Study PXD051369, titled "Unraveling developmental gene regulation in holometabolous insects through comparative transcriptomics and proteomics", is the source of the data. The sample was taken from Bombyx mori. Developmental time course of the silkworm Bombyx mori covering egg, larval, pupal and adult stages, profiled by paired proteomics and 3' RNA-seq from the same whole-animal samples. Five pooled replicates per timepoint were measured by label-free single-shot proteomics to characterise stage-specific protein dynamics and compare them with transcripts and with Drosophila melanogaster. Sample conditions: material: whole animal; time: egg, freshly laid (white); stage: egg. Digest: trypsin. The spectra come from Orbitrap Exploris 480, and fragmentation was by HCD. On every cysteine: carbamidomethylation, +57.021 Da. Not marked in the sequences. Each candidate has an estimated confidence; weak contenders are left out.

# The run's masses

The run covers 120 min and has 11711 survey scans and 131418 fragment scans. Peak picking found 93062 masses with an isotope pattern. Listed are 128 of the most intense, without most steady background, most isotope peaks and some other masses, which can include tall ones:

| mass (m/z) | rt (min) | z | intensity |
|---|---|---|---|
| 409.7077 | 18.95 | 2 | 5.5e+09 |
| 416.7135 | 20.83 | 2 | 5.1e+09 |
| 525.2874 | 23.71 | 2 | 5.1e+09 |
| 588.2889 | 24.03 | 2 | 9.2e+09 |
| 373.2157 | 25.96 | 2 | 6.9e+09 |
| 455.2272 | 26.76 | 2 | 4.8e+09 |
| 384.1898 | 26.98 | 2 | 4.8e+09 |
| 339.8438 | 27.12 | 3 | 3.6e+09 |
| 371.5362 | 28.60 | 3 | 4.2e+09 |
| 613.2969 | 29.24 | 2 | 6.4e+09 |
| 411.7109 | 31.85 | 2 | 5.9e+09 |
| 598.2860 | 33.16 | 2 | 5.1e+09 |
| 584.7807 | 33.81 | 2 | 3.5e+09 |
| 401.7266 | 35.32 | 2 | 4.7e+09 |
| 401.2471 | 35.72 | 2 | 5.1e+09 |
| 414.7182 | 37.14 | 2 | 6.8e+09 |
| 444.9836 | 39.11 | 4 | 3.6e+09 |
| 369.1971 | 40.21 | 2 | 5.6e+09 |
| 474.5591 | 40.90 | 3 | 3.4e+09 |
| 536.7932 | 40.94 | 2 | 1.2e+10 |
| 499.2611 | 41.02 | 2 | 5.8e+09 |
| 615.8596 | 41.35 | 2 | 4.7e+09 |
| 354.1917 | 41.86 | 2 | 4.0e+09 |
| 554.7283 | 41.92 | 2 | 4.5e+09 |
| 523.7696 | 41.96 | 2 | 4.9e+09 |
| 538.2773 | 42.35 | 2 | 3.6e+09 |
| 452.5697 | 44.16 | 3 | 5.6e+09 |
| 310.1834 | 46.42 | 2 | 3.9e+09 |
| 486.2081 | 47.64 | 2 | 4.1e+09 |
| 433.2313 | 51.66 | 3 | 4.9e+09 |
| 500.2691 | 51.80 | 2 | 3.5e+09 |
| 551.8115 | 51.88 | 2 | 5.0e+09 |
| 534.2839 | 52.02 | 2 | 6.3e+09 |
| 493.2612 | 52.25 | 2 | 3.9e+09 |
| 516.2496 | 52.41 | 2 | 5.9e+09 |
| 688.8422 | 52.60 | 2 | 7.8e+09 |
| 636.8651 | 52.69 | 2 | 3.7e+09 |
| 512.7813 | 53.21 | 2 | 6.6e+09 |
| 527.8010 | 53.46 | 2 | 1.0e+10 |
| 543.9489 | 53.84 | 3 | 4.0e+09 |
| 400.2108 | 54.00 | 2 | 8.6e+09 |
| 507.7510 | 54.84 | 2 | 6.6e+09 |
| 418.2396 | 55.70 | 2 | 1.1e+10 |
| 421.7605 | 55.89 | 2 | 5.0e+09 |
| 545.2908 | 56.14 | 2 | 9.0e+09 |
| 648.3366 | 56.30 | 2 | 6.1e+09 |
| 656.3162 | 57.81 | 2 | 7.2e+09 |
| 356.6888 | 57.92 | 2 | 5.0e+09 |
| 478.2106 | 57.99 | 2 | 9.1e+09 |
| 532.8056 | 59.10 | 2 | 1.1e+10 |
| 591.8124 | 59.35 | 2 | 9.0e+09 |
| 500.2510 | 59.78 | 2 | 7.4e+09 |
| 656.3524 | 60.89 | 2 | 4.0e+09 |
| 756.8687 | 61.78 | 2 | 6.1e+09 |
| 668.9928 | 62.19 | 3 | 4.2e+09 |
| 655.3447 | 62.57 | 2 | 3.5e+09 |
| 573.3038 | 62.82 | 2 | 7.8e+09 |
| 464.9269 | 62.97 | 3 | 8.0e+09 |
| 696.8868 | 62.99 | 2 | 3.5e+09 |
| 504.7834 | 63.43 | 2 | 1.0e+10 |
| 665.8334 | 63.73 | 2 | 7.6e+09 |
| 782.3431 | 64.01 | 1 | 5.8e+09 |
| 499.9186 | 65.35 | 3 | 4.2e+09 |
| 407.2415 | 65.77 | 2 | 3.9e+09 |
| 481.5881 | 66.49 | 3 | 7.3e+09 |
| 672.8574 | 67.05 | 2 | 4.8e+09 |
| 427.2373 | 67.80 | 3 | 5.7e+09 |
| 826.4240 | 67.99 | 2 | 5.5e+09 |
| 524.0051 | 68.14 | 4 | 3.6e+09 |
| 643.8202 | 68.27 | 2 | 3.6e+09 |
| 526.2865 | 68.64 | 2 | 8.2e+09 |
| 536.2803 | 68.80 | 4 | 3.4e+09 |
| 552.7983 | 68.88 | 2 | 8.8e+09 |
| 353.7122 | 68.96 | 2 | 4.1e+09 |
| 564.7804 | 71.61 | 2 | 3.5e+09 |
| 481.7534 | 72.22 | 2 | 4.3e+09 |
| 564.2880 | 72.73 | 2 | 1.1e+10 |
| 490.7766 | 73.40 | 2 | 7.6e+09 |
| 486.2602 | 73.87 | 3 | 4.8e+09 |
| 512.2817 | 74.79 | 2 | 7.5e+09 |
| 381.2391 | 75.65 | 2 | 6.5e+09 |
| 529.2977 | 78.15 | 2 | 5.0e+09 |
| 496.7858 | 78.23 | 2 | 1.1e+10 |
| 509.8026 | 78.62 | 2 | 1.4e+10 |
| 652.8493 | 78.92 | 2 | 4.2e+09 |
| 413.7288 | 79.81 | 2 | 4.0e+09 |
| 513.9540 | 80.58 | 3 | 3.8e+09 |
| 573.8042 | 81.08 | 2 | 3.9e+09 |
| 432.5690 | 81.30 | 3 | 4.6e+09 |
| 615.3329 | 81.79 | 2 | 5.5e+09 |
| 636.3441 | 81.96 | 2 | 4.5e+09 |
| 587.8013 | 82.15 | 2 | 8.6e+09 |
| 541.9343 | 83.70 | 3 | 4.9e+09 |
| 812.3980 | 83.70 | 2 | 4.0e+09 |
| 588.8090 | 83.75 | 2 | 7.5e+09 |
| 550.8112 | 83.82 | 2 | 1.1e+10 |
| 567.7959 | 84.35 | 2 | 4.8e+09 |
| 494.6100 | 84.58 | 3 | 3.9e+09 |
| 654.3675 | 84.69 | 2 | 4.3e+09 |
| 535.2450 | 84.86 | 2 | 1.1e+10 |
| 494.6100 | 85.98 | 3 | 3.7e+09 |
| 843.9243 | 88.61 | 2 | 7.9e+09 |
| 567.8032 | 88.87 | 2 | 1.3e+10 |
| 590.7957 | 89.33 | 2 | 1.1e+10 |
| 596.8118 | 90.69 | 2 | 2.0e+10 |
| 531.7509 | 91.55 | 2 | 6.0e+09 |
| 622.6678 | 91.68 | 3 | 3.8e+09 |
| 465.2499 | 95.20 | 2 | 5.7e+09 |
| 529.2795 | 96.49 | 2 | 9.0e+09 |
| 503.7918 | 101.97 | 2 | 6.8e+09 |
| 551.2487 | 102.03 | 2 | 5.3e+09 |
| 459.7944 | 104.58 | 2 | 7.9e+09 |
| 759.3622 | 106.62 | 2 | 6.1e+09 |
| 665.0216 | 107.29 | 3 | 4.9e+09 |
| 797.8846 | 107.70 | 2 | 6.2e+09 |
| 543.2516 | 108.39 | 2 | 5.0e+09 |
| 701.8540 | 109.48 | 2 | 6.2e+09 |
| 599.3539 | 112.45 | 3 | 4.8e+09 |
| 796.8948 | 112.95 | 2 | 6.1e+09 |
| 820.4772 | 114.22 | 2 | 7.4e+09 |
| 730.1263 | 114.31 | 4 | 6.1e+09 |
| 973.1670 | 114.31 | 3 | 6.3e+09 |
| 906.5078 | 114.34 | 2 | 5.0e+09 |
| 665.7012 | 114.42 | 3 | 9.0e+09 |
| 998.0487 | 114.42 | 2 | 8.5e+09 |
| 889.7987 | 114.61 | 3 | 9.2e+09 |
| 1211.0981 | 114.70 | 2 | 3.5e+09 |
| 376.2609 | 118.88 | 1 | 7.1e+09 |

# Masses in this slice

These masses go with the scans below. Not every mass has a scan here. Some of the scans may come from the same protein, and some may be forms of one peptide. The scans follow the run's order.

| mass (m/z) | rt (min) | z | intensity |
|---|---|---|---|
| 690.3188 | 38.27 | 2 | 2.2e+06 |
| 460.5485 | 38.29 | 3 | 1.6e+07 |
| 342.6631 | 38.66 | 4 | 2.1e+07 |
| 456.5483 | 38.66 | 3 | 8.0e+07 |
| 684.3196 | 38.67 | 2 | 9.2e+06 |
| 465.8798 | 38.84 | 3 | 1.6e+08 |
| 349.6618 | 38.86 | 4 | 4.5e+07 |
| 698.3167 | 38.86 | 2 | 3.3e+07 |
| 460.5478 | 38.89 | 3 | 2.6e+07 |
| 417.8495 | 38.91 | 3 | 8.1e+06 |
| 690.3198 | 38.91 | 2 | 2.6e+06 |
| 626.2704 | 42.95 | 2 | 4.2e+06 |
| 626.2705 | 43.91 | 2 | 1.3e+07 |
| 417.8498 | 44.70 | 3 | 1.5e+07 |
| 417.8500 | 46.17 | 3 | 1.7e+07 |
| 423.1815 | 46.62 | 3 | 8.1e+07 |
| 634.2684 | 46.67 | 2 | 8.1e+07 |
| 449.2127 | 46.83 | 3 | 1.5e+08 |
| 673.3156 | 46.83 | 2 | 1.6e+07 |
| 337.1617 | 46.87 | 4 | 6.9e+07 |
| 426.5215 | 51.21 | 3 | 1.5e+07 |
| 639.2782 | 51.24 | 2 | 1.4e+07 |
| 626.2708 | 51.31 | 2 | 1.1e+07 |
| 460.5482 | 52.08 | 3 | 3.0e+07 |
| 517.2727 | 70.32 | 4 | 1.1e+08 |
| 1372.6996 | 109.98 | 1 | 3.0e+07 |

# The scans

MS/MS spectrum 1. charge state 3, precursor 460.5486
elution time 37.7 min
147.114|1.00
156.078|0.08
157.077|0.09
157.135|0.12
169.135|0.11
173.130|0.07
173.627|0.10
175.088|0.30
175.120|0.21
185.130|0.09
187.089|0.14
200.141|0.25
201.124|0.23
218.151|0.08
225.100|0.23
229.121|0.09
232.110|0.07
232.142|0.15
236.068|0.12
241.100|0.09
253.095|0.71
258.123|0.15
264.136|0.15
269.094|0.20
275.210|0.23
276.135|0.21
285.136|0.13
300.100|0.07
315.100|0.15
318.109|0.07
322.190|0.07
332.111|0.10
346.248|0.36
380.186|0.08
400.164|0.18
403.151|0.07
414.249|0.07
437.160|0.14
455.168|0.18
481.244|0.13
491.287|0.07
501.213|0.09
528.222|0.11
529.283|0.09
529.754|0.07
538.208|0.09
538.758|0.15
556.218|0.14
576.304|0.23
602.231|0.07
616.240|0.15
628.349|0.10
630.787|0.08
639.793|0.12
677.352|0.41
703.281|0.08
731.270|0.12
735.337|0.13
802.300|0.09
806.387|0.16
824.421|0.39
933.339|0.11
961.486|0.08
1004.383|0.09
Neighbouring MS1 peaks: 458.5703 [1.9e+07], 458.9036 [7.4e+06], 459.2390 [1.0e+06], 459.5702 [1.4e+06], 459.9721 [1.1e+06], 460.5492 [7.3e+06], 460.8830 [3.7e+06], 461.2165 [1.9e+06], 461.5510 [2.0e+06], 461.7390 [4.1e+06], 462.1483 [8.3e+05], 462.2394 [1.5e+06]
Best match: TW[Oxidation]DHFTDDAKK
Estimated confidence: fairly high, 90%
Source protein: Egg-specific protein (693022, Q17219)
Annotated peaks: 147.114 [y1+]; 173.627 [y3++]; 275.210 [y2+]; 276.135 [a2+]; 332.111 [int TDD]; 346.248 [y3+]; 400.164 [int DHF]; 403.151 [int TDDA]; 455.168 [int W[Oxidation]DH]; 481.244 [y8++]; 501.213 [int DHFT]; 528.222 [a4+]; 529.754 [y9-H2O++]; 538.208 [b4-H2O+]; 538.758 [y9++]; 556.218 [b4+]; 576.304 [y5+]; 630.787 [y10-H2O++]; 639.793 [y10++]; 677.352 [y6+]; 824.421 [y7+]; 961.486 [y8+]

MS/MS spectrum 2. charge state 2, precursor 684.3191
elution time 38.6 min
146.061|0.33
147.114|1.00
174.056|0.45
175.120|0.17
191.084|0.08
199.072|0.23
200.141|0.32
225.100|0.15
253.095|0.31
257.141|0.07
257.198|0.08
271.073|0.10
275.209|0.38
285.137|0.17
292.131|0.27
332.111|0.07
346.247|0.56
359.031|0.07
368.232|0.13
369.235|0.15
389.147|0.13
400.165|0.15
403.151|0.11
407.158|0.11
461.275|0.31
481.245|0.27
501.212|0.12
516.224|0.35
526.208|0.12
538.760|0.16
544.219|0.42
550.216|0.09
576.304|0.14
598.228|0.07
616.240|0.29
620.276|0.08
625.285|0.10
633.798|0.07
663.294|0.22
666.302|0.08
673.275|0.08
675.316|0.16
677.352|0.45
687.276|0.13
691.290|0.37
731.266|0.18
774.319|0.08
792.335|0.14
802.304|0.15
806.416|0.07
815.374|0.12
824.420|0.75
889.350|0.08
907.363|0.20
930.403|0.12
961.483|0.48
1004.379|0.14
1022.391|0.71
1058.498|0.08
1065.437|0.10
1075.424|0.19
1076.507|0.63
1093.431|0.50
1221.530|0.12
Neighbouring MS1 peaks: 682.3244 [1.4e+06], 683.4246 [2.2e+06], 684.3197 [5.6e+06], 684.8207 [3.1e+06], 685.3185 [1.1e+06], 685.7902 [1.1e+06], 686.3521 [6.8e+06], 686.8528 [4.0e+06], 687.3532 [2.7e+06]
Compared with scan 1, this peptide measures about 12.00 Da lighter. Shared peaks include that scan's y2+, y3+, y5+, y6+, y7+, y8+, y8++ and y9++. Shifted by that mass, divided by the ion's charge: scan 1's b4+ to 544.219, y10++ to 633.798.
Best match: TW[Trp->Kynurenin]DHFTDDAKK
Estimated confidence: fairly high, 90%
Source protein: Egg-specific protein (693022, Q17219)
Annotated peaks: 147.114 [y1+]; 200.141 [int AK]; 225.100 [int DH-CO]; 253.095 [int DH]; 257.141 [int HF-CO]; 257.198 [y2-H2O+]; 275.209 [y2+]; 285.137 [int HF]; 292.131 [b2+]; 332.111 [int TDD]; 346.247 [y3+]; 389.147 [b3-H2O+]; 400.165 [int DHF]; 403.151 [int TDDA]; 407.158 [b3+]; 461.275 [y4+]; 481.245 [y8++]; 501.212 [int DHFT]; 516.224 [a4+]; 526.208 [b4-H2O+]; 538.760 [y9++]; 544.219 [b4+]; 576.304 [y5+]; 625.285 [y10-NH3++]; 633.798 [y10++]; 663.294 [a5+]; 673.275 [b5-H2O+]; 675.316 [parent-H2O++]; 677.352 [y6+]; 691.290 [b5+]; 774.319 [b6-H2O+]; 792.335 [b6+]; 806.416 [y7-H2O+]; 824.420 [y7+]; 889.350 [b7-H2O+]; 907.363 [b7+]; 961.483 [y8+]; 1004.379 [b8-H2O+]; 1022.391 [b8+]; 1058.498 [y9-H2O+]; 1065.437 [a9+]; 1075.424 [b9-H2O+]; 1076.507 [y9+]; 1093.431 [b9+]; 1221.530 [b10+]

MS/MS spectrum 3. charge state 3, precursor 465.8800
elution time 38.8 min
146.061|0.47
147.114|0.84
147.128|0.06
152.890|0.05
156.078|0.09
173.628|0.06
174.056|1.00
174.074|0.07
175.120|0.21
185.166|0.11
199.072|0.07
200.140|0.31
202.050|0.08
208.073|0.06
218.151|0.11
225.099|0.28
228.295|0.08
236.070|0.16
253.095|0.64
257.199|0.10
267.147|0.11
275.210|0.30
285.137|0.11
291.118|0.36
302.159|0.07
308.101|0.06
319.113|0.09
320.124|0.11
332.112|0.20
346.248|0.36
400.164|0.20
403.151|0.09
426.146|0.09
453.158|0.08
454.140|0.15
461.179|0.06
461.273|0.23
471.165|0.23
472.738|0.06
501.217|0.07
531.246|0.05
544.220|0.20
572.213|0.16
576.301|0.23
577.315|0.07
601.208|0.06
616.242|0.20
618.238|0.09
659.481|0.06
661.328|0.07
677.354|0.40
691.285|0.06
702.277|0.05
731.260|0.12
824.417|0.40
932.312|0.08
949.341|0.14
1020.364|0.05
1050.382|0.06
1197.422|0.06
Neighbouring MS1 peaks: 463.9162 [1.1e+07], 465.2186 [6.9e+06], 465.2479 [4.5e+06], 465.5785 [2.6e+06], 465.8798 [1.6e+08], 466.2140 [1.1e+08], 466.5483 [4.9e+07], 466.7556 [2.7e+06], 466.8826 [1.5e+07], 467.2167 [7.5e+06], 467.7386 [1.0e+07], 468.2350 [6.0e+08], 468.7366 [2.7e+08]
Relative to scan 1, this peptide measures about 15.99 Da heavier. The peaks in common include that scan's y1+, y2+, y3+, y3++, y5+, y6+ and y7+. Shifted by that mass: that scan's b4+ to 572.213.
Best match: TW[Dioxidation]DHFTDDAKK
Estimated confidence: fairly high, 85%
Alternatives: anything else - very low, 15%
Source protein: Egg-specific protein (693022, Q17219)
Annotated peaks: 147.114 [y1+]; 173.628 [y3++]; 257.199 [y2-H2O+]; 275.210 [y2+]; 320.124 [b2+]; 332.112 [int TDD]; 346.248 [y3+]; 400.164 [int DHF]; 403.151 [int TDDA]; 461.273 [y4+]; 471.165 [int W[Dioxidation]DH]; 472.738 [y8-NH3++]; 544.220 [a4+]; 572.213 [b4+]; 576.301 [y5+]; 618.238 [int W[Dioxidation]DHF]; 677.354 [y6+]; 824.417 [y7+]; 1050.382 [b8+]

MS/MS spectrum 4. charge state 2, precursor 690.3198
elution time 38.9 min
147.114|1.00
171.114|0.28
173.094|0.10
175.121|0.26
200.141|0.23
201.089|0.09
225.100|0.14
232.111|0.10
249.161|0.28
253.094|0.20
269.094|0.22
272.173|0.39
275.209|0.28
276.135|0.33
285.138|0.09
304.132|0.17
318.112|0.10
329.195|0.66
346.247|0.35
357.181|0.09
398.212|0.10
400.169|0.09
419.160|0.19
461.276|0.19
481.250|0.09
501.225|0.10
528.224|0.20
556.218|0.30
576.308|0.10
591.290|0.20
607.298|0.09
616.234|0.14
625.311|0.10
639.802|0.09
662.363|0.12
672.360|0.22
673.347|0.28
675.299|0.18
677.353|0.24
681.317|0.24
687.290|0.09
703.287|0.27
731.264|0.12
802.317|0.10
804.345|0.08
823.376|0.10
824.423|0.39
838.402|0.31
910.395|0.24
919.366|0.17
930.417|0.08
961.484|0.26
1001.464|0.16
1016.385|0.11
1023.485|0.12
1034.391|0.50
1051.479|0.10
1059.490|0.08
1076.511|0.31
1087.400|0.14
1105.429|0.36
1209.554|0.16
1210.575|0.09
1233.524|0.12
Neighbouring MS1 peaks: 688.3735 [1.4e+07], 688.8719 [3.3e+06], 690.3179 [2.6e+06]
The same neutral mass as scan 1, in a different charge state. Shared peaks include that scan's y2+, y3+, y5+, y6+, y7+, y8+, y8++ and y10++.
Best match: TW[Oxidation]DHFTDDAKK
Estimated confidence: fairly high, 90%
Source protein: Egg-specific protein (693022, Q17219)
Annotated peaks: 147.114 [y1+]; 200.141 [int AK]; 225.100 [int DH-CO]; 253.094 [int DH]; 275.209 [y2+]; 276.135 [a2+]; 285.138 [int HF]; 304.132 [b2+]; 318.112 [int W[Oxidation]D]; 346.247 [y3+]; 419.160 [b3+]; 461.276 [y4+]; 481.250 [y8++]; 528.224 [a4+]; 556.218 [b4+]; 576.308 [y5+]; 639.802 [y10++]; 675.299 [a5+]; 677.353 [y6+]; 681.317 [parent-H2O++]; 703.287 [b5+]; 804.345 [b6+]; 824.423 [y7+]; 919.366 [b7+]; 961.484 [y8+]; 1016.385 [b8-H2O+]; 1034.391 [b8+]; 1059.490 [y9-NH3+]; 1076.511 [y9+]; 1105.429 [b9+]; 1233.524 [b10+]

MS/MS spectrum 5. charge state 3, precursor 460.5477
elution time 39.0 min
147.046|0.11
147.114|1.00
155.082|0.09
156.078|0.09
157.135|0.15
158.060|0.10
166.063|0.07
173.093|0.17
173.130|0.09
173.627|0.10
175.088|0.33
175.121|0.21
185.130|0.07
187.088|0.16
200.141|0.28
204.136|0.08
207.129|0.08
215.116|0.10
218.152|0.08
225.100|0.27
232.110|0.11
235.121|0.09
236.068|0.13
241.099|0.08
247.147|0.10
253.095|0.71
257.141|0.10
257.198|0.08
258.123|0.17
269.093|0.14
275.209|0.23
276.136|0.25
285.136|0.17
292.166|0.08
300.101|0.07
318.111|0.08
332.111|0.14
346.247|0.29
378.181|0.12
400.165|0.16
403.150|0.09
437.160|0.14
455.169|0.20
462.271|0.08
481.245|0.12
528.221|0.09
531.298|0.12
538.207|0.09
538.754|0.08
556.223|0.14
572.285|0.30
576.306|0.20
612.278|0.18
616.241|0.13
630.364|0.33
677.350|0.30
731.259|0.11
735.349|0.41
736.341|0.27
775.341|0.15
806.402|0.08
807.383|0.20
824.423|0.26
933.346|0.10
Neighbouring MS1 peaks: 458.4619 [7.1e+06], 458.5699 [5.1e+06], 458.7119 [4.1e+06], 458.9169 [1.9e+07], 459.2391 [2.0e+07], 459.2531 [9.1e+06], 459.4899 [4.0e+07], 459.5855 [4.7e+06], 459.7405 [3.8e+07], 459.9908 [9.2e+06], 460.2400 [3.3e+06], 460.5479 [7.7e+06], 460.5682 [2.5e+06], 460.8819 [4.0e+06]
Same precursor as scan 1. The peaks in common include scan 1's y2+, y3+, y3++, y5+, y6+, y7+, y8++ and y9++.
Best match: TW[Oxidation]DHFTDDAKK
Estimated confidence: medium, 70%
Alternatives: anything else - very low, 30%
Source protein: Egg-specific protein (693022, Q17219), if the peptide is right
Annotated peaks: 147.114 [y1+]; 173.627 [y3++]; 257.198 [y2-H2O+]; 275.209 [y2+]; 276.136 [a2+]; 332.111 [int TDD]; 346.247 [y3+]; 400.165 [int DHF]; 403.150 [int TDDA]; 455.169 [int W[Oxidation]DH]; 481.245 [y8++]; 528.221 [a4+]; 538.207 [b4-H2O+]; 538.754 [y9++]; 556.223 [b4+]; 576.306 [y5+]; 677.350 [y6+]; 806.402 [y7-H2O+]; 824.423 [y7+]

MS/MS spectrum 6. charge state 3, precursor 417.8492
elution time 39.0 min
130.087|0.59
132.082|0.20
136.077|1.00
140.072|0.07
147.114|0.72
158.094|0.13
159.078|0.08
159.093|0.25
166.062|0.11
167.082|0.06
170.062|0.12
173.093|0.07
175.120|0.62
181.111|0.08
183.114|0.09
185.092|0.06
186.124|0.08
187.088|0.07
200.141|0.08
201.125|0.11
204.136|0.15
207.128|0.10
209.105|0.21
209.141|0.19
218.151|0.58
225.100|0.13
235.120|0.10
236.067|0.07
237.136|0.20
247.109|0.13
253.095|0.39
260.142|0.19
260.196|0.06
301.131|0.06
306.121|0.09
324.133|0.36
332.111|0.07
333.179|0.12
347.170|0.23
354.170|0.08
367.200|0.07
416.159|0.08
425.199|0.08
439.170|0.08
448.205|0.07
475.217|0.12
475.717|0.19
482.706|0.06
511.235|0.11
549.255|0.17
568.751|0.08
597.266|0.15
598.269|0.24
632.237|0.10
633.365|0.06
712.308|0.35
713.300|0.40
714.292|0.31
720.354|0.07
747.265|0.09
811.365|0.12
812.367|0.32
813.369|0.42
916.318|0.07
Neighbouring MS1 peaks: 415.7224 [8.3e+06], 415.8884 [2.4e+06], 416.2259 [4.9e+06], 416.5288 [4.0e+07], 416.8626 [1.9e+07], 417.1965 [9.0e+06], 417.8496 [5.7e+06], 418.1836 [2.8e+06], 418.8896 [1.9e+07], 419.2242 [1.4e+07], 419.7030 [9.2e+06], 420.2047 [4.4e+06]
Best match: TWDH[Oxidation]FTDDAK
Estimated confidence: low, 45%
Alternatives: anything else - low, 55%
Source protein: Egg-specific protein (693022, Q17219), if the peptide is right
Annotated peaks: 130.087 [y1-NH3+]; 147.114 [y1+]; 159.093 [immonium W]; 200.141 [y2-H2O+]; 201.125 [y2-NH3+]; 218.151 [y2+]; 260.142 [a2+]; 332.111 [int TDD]; 333.179 [y3+]; 416.159 [int DH[Oxidation]F]; 448.205 [y4+]; 482.706 [y8++]; 549.255 [y5+]

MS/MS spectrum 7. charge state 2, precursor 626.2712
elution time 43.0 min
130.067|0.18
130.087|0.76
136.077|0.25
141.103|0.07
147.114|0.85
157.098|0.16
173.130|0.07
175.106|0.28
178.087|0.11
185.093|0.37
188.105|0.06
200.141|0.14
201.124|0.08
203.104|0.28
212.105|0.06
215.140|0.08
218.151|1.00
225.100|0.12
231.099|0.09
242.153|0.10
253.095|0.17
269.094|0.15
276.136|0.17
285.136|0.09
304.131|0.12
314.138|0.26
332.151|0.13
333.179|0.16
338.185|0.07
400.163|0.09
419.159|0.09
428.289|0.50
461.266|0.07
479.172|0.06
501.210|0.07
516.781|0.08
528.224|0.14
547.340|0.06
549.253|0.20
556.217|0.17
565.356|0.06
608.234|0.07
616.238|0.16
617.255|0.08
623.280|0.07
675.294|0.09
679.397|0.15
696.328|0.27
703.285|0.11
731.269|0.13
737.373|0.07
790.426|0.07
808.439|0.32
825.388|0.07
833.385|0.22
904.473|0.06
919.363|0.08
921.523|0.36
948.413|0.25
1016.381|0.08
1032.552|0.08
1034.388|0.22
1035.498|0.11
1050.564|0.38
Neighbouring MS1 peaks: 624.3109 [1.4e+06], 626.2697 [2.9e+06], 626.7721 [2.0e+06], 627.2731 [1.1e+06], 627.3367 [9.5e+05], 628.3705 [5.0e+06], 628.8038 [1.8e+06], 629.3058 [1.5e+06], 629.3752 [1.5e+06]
Relative to scan 1, this peptide measures about 128.10 Da lighter. Shared peaks include scan 1's b4+ and y1+. Shifted by that mass: that scan's y3+ to 218.151 (y2+ here), y6+ to 549.253 (y5+ here), y7+ to 696.328 (y6+ here), y8+ to 833.385 (y7+ here).
Best match: TW[Oxidation]DHFTDDAK
Estimated confidence: medium, 75%
Alternatives: anything else - very low, 25%
Source protein: Egg-specific protein (693022, Q17219), if the peptide is right
Annotated peaks: 130.087 [y1-NH3+]; 147.114 [y1+]; 200.141 [y2-H2O+]; 201.124 [y2-NH3+]; 218.151 [y2+]; 225.100 [int DH-CO]; 253.095 [int DH]; 276.136 [a2+]; 285.136 [int HF]; 304.131 [b2+]; 333.179 [y3+]; 400.163 [int DHF]; 419.159 [b3+]; 501.210 [int DHFT]; 528.224 [a4+]; 549.253 [y5+]; 556.217 [b4+]; 675.294 [a5+]; 696.328 [y6+]; 703.285 [b5+]; 833.385 [y7+]; 919.363 [b7+]; 948.413 [y8+]; 1016.381 [b8-H2O+]; 1034.388 [b8+]

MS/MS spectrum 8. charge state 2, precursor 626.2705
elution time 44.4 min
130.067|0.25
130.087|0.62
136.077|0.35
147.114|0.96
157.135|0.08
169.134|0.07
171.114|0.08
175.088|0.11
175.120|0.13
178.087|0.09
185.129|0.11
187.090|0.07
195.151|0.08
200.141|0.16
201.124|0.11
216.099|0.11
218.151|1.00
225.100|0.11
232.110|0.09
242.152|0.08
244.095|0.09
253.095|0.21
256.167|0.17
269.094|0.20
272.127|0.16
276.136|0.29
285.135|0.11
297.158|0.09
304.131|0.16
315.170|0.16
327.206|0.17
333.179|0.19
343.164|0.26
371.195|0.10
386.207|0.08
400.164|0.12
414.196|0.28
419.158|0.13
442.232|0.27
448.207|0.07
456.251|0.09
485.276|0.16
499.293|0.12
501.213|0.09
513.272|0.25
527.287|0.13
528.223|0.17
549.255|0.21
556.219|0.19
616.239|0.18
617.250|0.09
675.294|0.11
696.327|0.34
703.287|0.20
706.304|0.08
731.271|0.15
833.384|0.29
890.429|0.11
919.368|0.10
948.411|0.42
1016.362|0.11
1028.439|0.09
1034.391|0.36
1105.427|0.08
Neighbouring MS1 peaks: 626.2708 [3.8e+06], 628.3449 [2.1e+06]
Against scan 1, the neutral mass is about 128.10 Da lighter. The peaks in common include that scan's b4+ and y1+. Moved by the same mass: that scan's y3+ to 218.151 (y2+ here), y5+ to 448.207 (y4+ here), y6+ to 549.255 (y5+ here), y7+ to 696.327 (y6+ here), y8+ to 833.384 (y7+ here).
Best match: TW[Oxidation]DHFTDDAK
Estimated confidence: medium, 75%
Alternatives: anything else - very low, 25%
Source protein: Egg-specific protein (693022, Q17219), if the peptide is right
Annotated peaks: 130.087 [y1-NH3+]; 147.114 [y1+]; 200.141 [y2-H2O+]; 201.124 [y2-NH3+]; 218.151 [y2+]; 225.100 [int DH-CO]; 253.095 [int DH]; 276.136 [a2+]; 285.135 [int HF]; 304.131 [b2+]; 315.170 [y3-H2O+]; 333.179 [y3+]; 400.164 [int DHF]; 419.158 [b3+]; 448.207 [y4+]; 501.213 [int DHFT]; 528.223 [a4+]; 549.255 [y5+]; 556.219 [b4+]; 675.294 [a5+]; 696.327 [y6+]; 703.287 [b5+]; 833.384 [y7+]; 919.368 [b7+]; 948.411 [y8+]; 1034.391 [b8+]; 1105.427 [b9+]

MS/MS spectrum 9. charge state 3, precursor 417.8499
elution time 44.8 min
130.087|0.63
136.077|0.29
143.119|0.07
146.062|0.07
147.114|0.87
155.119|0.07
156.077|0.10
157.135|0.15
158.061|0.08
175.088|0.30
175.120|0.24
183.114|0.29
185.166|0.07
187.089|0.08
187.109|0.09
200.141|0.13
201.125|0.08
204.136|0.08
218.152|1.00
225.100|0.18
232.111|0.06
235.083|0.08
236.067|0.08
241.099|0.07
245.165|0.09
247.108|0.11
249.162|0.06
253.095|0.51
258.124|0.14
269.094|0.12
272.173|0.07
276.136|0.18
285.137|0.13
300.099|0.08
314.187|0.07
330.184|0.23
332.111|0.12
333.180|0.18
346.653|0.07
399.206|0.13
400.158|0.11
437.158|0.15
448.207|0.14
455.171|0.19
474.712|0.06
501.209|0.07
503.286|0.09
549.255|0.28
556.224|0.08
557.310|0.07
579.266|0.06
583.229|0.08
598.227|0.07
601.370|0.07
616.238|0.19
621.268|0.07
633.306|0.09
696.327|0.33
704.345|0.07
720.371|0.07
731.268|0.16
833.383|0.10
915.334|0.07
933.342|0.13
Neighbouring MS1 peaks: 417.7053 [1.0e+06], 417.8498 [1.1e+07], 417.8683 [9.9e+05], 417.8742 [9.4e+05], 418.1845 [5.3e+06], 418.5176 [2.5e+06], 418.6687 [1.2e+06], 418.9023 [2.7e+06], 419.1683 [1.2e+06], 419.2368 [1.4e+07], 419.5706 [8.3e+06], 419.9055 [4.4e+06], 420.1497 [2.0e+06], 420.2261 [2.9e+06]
Relative to scan 1, this peptide measures about 128.10 Da lighter. Recurring here: scan 1's b4+ and y1+. Shifted by that mass: that scan's y3+ to 218.152 (y2+ here), y5+ to 448.207 (y4+ here), y6+ to 549.255 (y5+ here), y7+ to 696.327 (y6+ here), y8+ to 833.383 (y7+ here).
Best match: TW[Oxidation]DHFTDDAK
Estimated confidence: medium, 70%
Alternatives: anything else - very low, 30%
Source protein: Egg-specific protein (693022, Q17219), if the peptide is right
Annotated peaks: 130.087 [y1-NH3+]; 147.114 [y1+]; 200.141 [y2-H2O+]; 201.125 [y2-NH3+]; 218.152 [y2+]; 276.136 [a2+]; 332.111 [int TDD]; 333.180 [y3+]; 448.207 [y4+]; 455.171 [int W[Oxidation]DH]; 474.712 [y8++]; 501.209 [int DHFT]; 549.255 [y5+]; 556.224 [b4+]; 696.327 [y6+]; 833.383 [y7+]

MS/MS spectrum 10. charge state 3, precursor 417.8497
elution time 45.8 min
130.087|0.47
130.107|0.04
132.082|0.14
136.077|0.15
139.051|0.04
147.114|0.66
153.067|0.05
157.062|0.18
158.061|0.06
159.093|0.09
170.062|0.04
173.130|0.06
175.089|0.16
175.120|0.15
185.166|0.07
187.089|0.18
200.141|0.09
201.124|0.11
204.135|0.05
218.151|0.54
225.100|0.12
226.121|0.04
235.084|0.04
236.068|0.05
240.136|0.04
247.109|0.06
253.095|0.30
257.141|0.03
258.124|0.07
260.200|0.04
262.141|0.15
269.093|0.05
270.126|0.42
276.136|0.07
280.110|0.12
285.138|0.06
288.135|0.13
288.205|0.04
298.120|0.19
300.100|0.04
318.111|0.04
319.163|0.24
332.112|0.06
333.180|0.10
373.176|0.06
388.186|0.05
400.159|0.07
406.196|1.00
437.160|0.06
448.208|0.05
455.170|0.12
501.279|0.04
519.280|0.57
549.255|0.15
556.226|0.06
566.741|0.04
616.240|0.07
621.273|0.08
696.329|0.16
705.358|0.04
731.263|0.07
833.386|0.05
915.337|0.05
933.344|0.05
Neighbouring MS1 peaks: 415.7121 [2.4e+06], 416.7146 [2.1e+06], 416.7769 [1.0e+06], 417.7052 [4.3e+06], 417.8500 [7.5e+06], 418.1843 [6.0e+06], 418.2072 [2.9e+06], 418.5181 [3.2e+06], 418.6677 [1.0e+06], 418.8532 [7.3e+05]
Best match: TW[Oxidation]DHFTDDAK
Estimated confidence: low, 40%
Alternatives: TWDH[Oxidation]FTDDAK - very low, 25%; anything else - very low, 35%
Source protein: Egg-specific protein (693022, Q17219), if the peptide is right
Annotated peaks (first sequence): 130.087 [y1-NH3+]; 147.114 [y1+]; 159.093 [immonium W]; 200.141 [y2-H2O+]; 201.124 [y2-NH3+]; 218.151 [y2+]; 276.136 [a2+]; 332.112 [int TDD]; 333.180 [y3+]; 448.208 [y4+]; 455.170 [int W[Oxidation]DH]; 549.255 [y5+]; 556.226 [b4+]; 566.741 [y9-H2O++]; 696.329 [y6+]; 833.386 [y7+]

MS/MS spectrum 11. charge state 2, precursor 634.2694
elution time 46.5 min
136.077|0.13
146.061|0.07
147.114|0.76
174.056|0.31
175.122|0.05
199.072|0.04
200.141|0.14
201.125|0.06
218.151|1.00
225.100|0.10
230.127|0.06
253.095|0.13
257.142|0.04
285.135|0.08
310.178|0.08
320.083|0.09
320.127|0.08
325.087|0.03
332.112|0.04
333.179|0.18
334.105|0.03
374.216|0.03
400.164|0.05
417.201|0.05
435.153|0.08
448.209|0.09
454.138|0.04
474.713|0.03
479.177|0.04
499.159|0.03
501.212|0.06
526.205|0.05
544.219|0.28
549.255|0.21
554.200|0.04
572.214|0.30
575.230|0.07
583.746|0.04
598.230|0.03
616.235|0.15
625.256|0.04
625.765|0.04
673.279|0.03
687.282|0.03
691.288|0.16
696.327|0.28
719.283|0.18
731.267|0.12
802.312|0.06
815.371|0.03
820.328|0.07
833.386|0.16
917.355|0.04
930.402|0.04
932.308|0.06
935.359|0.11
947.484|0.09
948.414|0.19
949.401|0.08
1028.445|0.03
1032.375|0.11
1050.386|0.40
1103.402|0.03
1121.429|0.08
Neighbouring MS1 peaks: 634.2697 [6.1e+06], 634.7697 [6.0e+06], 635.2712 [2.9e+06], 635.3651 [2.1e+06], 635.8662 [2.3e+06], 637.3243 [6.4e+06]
Relative to scan 3, the neutral mass is about 128.09 Da lighter. The peaks in common include that scan's b2+, b4+, b8+ and y1+. Moved by the same mass: scan 3's y3+ to 218.151 (y2+ here), y4+ to 333.179 (y3+ here), y5+ to 448.209 (y4+ here), y6+ to 549.255 (y5+ here), y7+ to 696.327 (y6+ here).
Best match: TW[Dioxidation]DHFTDDAK
Estimated confidence: fairly high, 90%
Source protein: Egg-specific protein (693022, Q17219)
Annotated peaks: 147.114 [y1+]; 200.141 [y2-H2O+]; 201.125 [y2-NH3+]; 218.151 [y2+]; 225.100 [int DH-CO]; 253.095 [int DH]; 257.142 [int HF-CO]; 285.135 [int HF]; 320.127 [b2+]; 332.112 [int TDD]; 333.179 [y3+]; 334.105 [int W[Dioxidation]D]; 400.164 [int DHF]; 417.201 [y7++]; 435.153 [b3+]; 448.209 [y4+]; 474.713 [y8++]; 479.177 [int FTDD]; 501.212 [int DHFT]; 544.219 [a4+]; 549.255 [y5+]; 554.200 [b4-H2O+]; 572.214 [b4+]; 575.230 [y9-NH3++]; 583.746 [y9++]; 691.288 [a5+]; 696.327 [y6+]; 719.283 [b5+]; 815.371 [y7-H2O+]; 820.328 [b6+]; 833.386 [y7+]; 917.355 [b7-H2O+]; 930.402 [y8-H2O+]; 935.359 [b7+]; 948.414 [y8+]; 1032.375 [b8-H2O+]; 1050.386 [b8+]; 1121.429 [b9+]

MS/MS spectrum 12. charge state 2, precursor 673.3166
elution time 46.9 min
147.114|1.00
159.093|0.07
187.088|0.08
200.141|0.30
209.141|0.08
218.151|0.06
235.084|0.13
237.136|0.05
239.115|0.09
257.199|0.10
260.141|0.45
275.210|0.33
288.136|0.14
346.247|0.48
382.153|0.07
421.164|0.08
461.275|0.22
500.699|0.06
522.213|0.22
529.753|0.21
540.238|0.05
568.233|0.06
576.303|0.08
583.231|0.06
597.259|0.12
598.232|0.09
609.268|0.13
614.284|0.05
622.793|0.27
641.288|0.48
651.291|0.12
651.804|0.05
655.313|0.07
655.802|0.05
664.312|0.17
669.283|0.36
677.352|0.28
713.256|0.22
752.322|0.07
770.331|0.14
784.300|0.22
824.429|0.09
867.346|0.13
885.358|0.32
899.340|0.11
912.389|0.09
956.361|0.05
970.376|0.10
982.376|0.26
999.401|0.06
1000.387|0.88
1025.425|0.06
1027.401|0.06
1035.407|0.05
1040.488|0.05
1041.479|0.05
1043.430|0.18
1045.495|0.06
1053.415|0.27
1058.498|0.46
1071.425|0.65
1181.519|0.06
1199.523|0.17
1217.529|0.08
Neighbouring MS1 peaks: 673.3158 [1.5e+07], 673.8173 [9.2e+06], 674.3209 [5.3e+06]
Relative to scan 2, the neutral mass is about 22.01 Da lighter. The peaks in common include that scan's y1+, y2+, y3+, y4+, y5+ and y6+. Moved by the same mass: scan 2's b4+ to 522.213, b5+ to 669.283, b6+ to 770.331, b7+ to 885.358, b8+ to 1000.387.
Best match: TWD[Dehydrated]HFTDDAKK
Estimated confidence: fairly high, 90%
Source protein: Egg-specific protein (693022, Q17219)
Annotated peaks: 147.114 [y1+]; 159.093 [immonium W]; 200.141 [int AK]; 235.084 [int D[Dehydrated]H]; 257.199 [y2-H2O+]; 260.141 [a2+]; 275.210 [y2+]; 288.136 [b2+]; 346.247 [y3+]; 382.153 [int D[Dehydrated]HF]; 421.164 [int WD[Dehydrated]H]; 461.275 [y4+]; 500.699 [b8++]; 522.213 [b4+]; 529.753 [y9++]; 568.233 [int WD[Dehydrated]HF]; 576.303 [y5+]; 614.284 [y10-NH3++]; 622.793 [y10++]; 641.288 [a5+]; 664.312 [parent-H2O++]; 669.283 [b5+]; 677.352 [y6+]; 752.322 [b6-H2O+]; 770.331 [b6+]; 867.346 [b7-H2O+]; 885.358 [b7+]; 982.376 [b8-H2O+]; 1000.387 [b8+]; 1040.488 [y9-H2O+]; 1041.479 [y9-NH3+]; 1043.430 [a9+]; 1053.415 [b9-H2O+]; 1058.498 [y9+]; 1071.425 [b9+]; 1181.519 [b10-H2O+]; 1199.523 [b10+]

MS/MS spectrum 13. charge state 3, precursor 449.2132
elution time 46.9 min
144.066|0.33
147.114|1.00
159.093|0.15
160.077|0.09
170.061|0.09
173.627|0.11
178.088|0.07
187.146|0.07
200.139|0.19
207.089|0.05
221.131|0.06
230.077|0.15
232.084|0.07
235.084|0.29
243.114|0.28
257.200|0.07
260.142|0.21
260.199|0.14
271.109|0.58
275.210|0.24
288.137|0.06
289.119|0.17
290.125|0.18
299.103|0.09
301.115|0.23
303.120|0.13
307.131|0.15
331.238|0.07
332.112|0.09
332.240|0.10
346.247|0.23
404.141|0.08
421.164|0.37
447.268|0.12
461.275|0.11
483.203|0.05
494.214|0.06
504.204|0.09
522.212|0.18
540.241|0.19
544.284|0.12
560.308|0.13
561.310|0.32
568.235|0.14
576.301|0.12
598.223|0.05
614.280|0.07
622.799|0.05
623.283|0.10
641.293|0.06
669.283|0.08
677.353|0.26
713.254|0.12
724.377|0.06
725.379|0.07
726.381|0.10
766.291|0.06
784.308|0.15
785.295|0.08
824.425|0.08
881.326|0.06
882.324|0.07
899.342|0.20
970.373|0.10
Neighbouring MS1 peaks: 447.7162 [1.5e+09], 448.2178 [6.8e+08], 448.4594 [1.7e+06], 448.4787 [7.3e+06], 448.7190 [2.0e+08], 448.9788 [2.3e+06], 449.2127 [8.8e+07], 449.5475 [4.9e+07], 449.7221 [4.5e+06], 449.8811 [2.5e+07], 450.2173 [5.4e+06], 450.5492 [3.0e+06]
The same neutral mass as scan 12, at another charge and at about the same time. Shared peaks include scan 12's b5+, y1+, y2+, y3+, y4+, y5+, y6+ and y10++.
Best match: TWD[Dehydrated]HFTDDAKK
Estimated confidence: fairly high, 85%
Alternatives: anything else - very low, 15%
Source protein: Egg-specific protein (693022, Q17219)
Annotated peaks: 147.114 [y1+]; 159.093 [immonium W]; 173.627 [y3++]; 257.200 [y2-H2O+]; 260.142 [a2+]; 275.210 [y2+]; 288.137 [b2+]; 332.112 [int TDD]; 346.247 [y3+]; 421.164 [int WD[Dehydrated]H]; 461.275 [y4+]; 483.203 [int D[Dehydrated]HFT]; 504.204 [b4-H2O+]; 522.212 [b4+]; 568.235 [int WD[Dehydrated]HF]; 576.301 [y5+]; 614.280 [y10-NH3++]; 622.799 [y10++]; 669.283 [b5+]; 677.353 [y6+]; 824.425 [y7+]

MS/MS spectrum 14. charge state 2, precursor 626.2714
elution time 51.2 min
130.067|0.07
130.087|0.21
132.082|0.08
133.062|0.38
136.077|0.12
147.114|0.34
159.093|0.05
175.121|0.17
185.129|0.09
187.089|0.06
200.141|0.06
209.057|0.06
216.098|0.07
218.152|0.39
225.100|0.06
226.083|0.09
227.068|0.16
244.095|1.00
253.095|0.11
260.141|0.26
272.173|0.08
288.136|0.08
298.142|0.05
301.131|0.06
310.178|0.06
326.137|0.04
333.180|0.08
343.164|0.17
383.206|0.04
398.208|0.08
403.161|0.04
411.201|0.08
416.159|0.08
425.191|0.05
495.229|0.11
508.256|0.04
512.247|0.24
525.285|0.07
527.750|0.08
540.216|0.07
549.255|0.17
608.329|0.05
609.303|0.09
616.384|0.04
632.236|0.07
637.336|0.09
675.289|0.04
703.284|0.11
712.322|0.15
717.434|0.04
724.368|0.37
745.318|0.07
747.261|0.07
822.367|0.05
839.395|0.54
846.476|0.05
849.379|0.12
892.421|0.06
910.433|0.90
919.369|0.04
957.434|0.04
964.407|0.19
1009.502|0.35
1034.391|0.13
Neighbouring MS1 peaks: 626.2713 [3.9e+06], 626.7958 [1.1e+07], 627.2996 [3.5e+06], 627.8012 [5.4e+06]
Best match: unknown

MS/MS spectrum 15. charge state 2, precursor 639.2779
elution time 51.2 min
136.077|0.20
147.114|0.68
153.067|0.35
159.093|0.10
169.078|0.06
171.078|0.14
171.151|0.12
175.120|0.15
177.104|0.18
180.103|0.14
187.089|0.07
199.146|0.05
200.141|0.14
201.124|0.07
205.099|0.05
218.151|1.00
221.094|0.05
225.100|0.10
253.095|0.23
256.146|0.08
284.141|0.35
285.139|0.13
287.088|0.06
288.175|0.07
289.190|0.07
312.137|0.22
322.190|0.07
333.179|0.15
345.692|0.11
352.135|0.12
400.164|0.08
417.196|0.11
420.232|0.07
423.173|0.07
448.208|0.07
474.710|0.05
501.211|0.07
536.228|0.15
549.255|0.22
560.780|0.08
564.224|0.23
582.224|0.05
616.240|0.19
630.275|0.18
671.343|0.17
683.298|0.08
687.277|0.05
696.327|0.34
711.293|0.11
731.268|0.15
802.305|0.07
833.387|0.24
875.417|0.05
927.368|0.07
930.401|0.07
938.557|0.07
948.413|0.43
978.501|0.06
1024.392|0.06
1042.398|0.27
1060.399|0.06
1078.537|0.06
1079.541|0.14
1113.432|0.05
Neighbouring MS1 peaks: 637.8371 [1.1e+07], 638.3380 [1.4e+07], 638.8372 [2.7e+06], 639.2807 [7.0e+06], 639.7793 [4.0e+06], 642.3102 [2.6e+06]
Against scan 11, this peptide measures about 10.02 Da heavier. Shared peaks include that scan's y3+, y4+, y5+, y6+, y7+, y7++, y8+ and y8++. Shifted by that mass: that scan's b8+ to 1060.399.
Best match: [Acetyl]-TWDHFTDDAK
Estimated confidence: fairly high, 85%
Alternatives: anything else - very low, 15%
Source protein: Egg-specific protein (693022, Q17219)
Annotated peaks: 147.114 [y1+]; 159.093 [immonium W]; 200.141 [y2-H2O+]; 201.124 [y2-NH3+]; 218.151 [y2+]; 225.100 [int DH-CO]; 253.095 [int DH]; 285.139 [int HF]; 312.137 [b2-H2O+]; 333.179 [y3+]; 400.164 [int DHF]; 417.196 [y7++]; 448.208 [y4+]; 474.710 [y8++]; 501.211 [int DHFT]; 549.255 [y5+]; 564.224 [b4-H2O+]; 630.275 [parent-H2O++]; 696.327 [y6+]; 711.293 [b5-H2O+]; 833.387 [y7+]; 927.368 [b7-H2O+]; 930.401 [y8-H2O+]; 948.413 [y8+]; 1042.398 [b8-H2O+]; 1060.399 [b8+]; 1113.432 [b9-H2O+]

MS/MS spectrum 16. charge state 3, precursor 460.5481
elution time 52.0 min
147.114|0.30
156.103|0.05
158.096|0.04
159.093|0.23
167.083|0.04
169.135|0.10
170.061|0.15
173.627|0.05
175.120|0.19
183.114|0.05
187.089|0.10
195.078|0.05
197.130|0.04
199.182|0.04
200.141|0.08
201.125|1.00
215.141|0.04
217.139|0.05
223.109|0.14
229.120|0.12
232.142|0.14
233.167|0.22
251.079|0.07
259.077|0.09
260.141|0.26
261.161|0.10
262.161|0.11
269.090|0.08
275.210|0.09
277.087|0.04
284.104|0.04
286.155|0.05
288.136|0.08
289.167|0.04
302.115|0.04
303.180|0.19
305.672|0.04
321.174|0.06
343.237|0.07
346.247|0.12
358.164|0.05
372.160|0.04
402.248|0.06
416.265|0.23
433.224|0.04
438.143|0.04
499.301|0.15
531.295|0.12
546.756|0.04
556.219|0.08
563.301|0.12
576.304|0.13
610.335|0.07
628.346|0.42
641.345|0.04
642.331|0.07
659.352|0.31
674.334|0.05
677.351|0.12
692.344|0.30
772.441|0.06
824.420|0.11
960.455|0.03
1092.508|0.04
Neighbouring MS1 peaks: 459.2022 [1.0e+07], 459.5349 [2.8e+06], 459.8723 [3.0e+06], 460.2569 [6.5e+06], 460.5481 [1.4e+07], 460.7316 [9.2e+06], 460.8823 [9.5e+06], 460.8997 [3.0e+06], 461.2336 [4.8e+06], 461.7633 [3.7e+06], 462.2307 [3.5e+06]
The same precursor as scan 1, but 14 min later. A modification may sit on another residue here, which would move the fragments between the two sites. The peaks in common include scan 1's b4+, y1+, y2+, y3+, y3++, y5+, y6+ and y7+.
Best match: TWDH[Oxidation]FTDDAKK
Estimated confidence: medium, 75%
Alternatives: anything else - very low, 25%
Source protein: Egg-specific protein (693022, Q17219), if the peptide is right
Annotated peaks: 147.114 [y1+]; 159.093 [immonium W]; 173.627 [y3++]; 260.141 [a2+]; 275.210 [y2+]; 288.136 [b2+]; 346.247 [y3+]; 546.756 [y9++]; 556.219 [b4+]; 576.304 [y5+]; 677.351 [y6+]; 824.420 [y7+]; 960.455 [y8-NH3+]; 1092.508 [y9+]

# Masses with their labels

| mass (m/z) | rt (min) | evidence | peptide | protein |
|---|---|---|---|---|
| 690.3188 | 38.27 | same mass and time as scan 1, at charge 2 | TW[Oxidation]DHFTDDAKK | Egg-specific protein (Q17219) |
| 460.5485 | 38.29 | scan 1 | TW[Oxidation]DHFTDDAKK | Egg-specific protein (Q17219) |
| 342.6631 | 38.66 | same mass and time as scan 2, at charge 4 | TW[Trp->Kynurenin]DHFTDDAKK | Egg-specific protein (Q17219) |
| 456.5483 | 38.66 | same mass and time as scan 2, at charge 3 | TW[Trp->Kynurenin]DHFTDDAKK | Egg-specific protein (Q17219) |
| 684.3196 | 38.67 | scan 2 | TW[Trp->Kynurenin]DHFTDDAKK | Egg-specific protein (Q17219) |
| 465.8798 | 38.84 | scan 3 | TW[Dioxidation]DHFTDDAKK | Egg-specific protein (Q17219) |
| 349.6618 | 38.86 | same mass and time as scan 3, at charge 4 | TW[Dioxidation]DHFTDDAKK | Egg-specific protein (Q17219) |
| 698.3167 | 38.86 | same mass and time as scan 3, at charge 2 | TW[Dioxidation]DHFTDDAKK | Egg-specific protein (Q17219) |
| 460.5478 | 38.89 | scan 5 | TW[Oxidation]DHFTDDAKK (uncertain) | Egg-specific protein (Q17219), if the peptide is right |
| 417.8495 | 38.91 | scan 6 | TWDH[Oxidation]FTDDAK (only a guess) | Egg-specific protein (Q17219), if the peptide is right |
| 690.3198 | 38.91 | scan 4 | TW[Oxidation]DHFTDDAKK | Egg-specific protein (Q17219) |
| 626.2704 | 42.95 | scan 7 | TW[Oxidation]DHFTDDAK (uncertain) | Egg-specific protein (Q17219), if the peptide is right |
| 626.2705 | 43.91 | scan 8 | TW[Oxidation]DHFTDDAK (uncertain) | Egg-specific protein (Q17219), if the peptide is right |
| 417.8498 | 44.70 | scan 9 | TW[Oxidation]DHFTDDAK (uncertain) | Egg-specific protein (Q17219), if the peptide is right |
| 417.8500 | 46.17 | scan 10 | TW[Oxidation]DHFTDDAK (only a guess) | Egg-specific protein (Q17219), if the peptide is right |
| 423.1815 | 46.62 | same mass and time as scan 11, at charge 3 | TW[Dioxidation]DHFTDDAK | Egg-specific protein (Q17219) |
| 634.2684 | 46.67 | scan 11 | TW[Dioxidation]DHFTDDAK | Egg-specific protein (Q17219) |
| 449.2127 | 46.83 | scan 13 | TWD[Dehydrated]HFTDDAKK | Egg-specific protein (Q17219) |
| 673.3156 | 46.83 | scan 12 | TWD[Dehydrated]HFTDDAKK | Egg-specific protein (Q17219) |
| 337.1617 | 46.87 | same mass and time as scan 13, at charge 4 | TWD[Dehydrated]HFTDDAKK | Egg-specific protein (Q17219) |
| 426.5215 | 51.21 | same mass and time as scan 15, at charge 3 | [Acetyl]-TWDHFTDDAK | Egg-specific protein (Q17219) |
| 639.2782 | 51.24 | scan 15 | [Acetyl]-TWDHFTDDAK | Egg-specific protein (Q17219) |
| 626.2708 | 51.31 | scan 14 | unlabelled | - |
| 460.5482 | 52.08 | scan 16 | TWDH[Oxidation]FTDDAKK (uncertain) | Egg-specific protein (Q17219), if the peptide is right |
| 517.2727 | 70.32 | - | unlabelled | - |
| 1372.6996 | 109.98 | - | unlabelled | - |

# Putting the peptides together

- Scans 1, 2, 3, 4, 11, 12, 13 and 15: 2 peptides of Egg-specific protein (693022, Q17219). These scans cover residues 160-170 of its 559 residues. Scans 5, 6, 7, 8, 9, 10 and 16 may belong here too.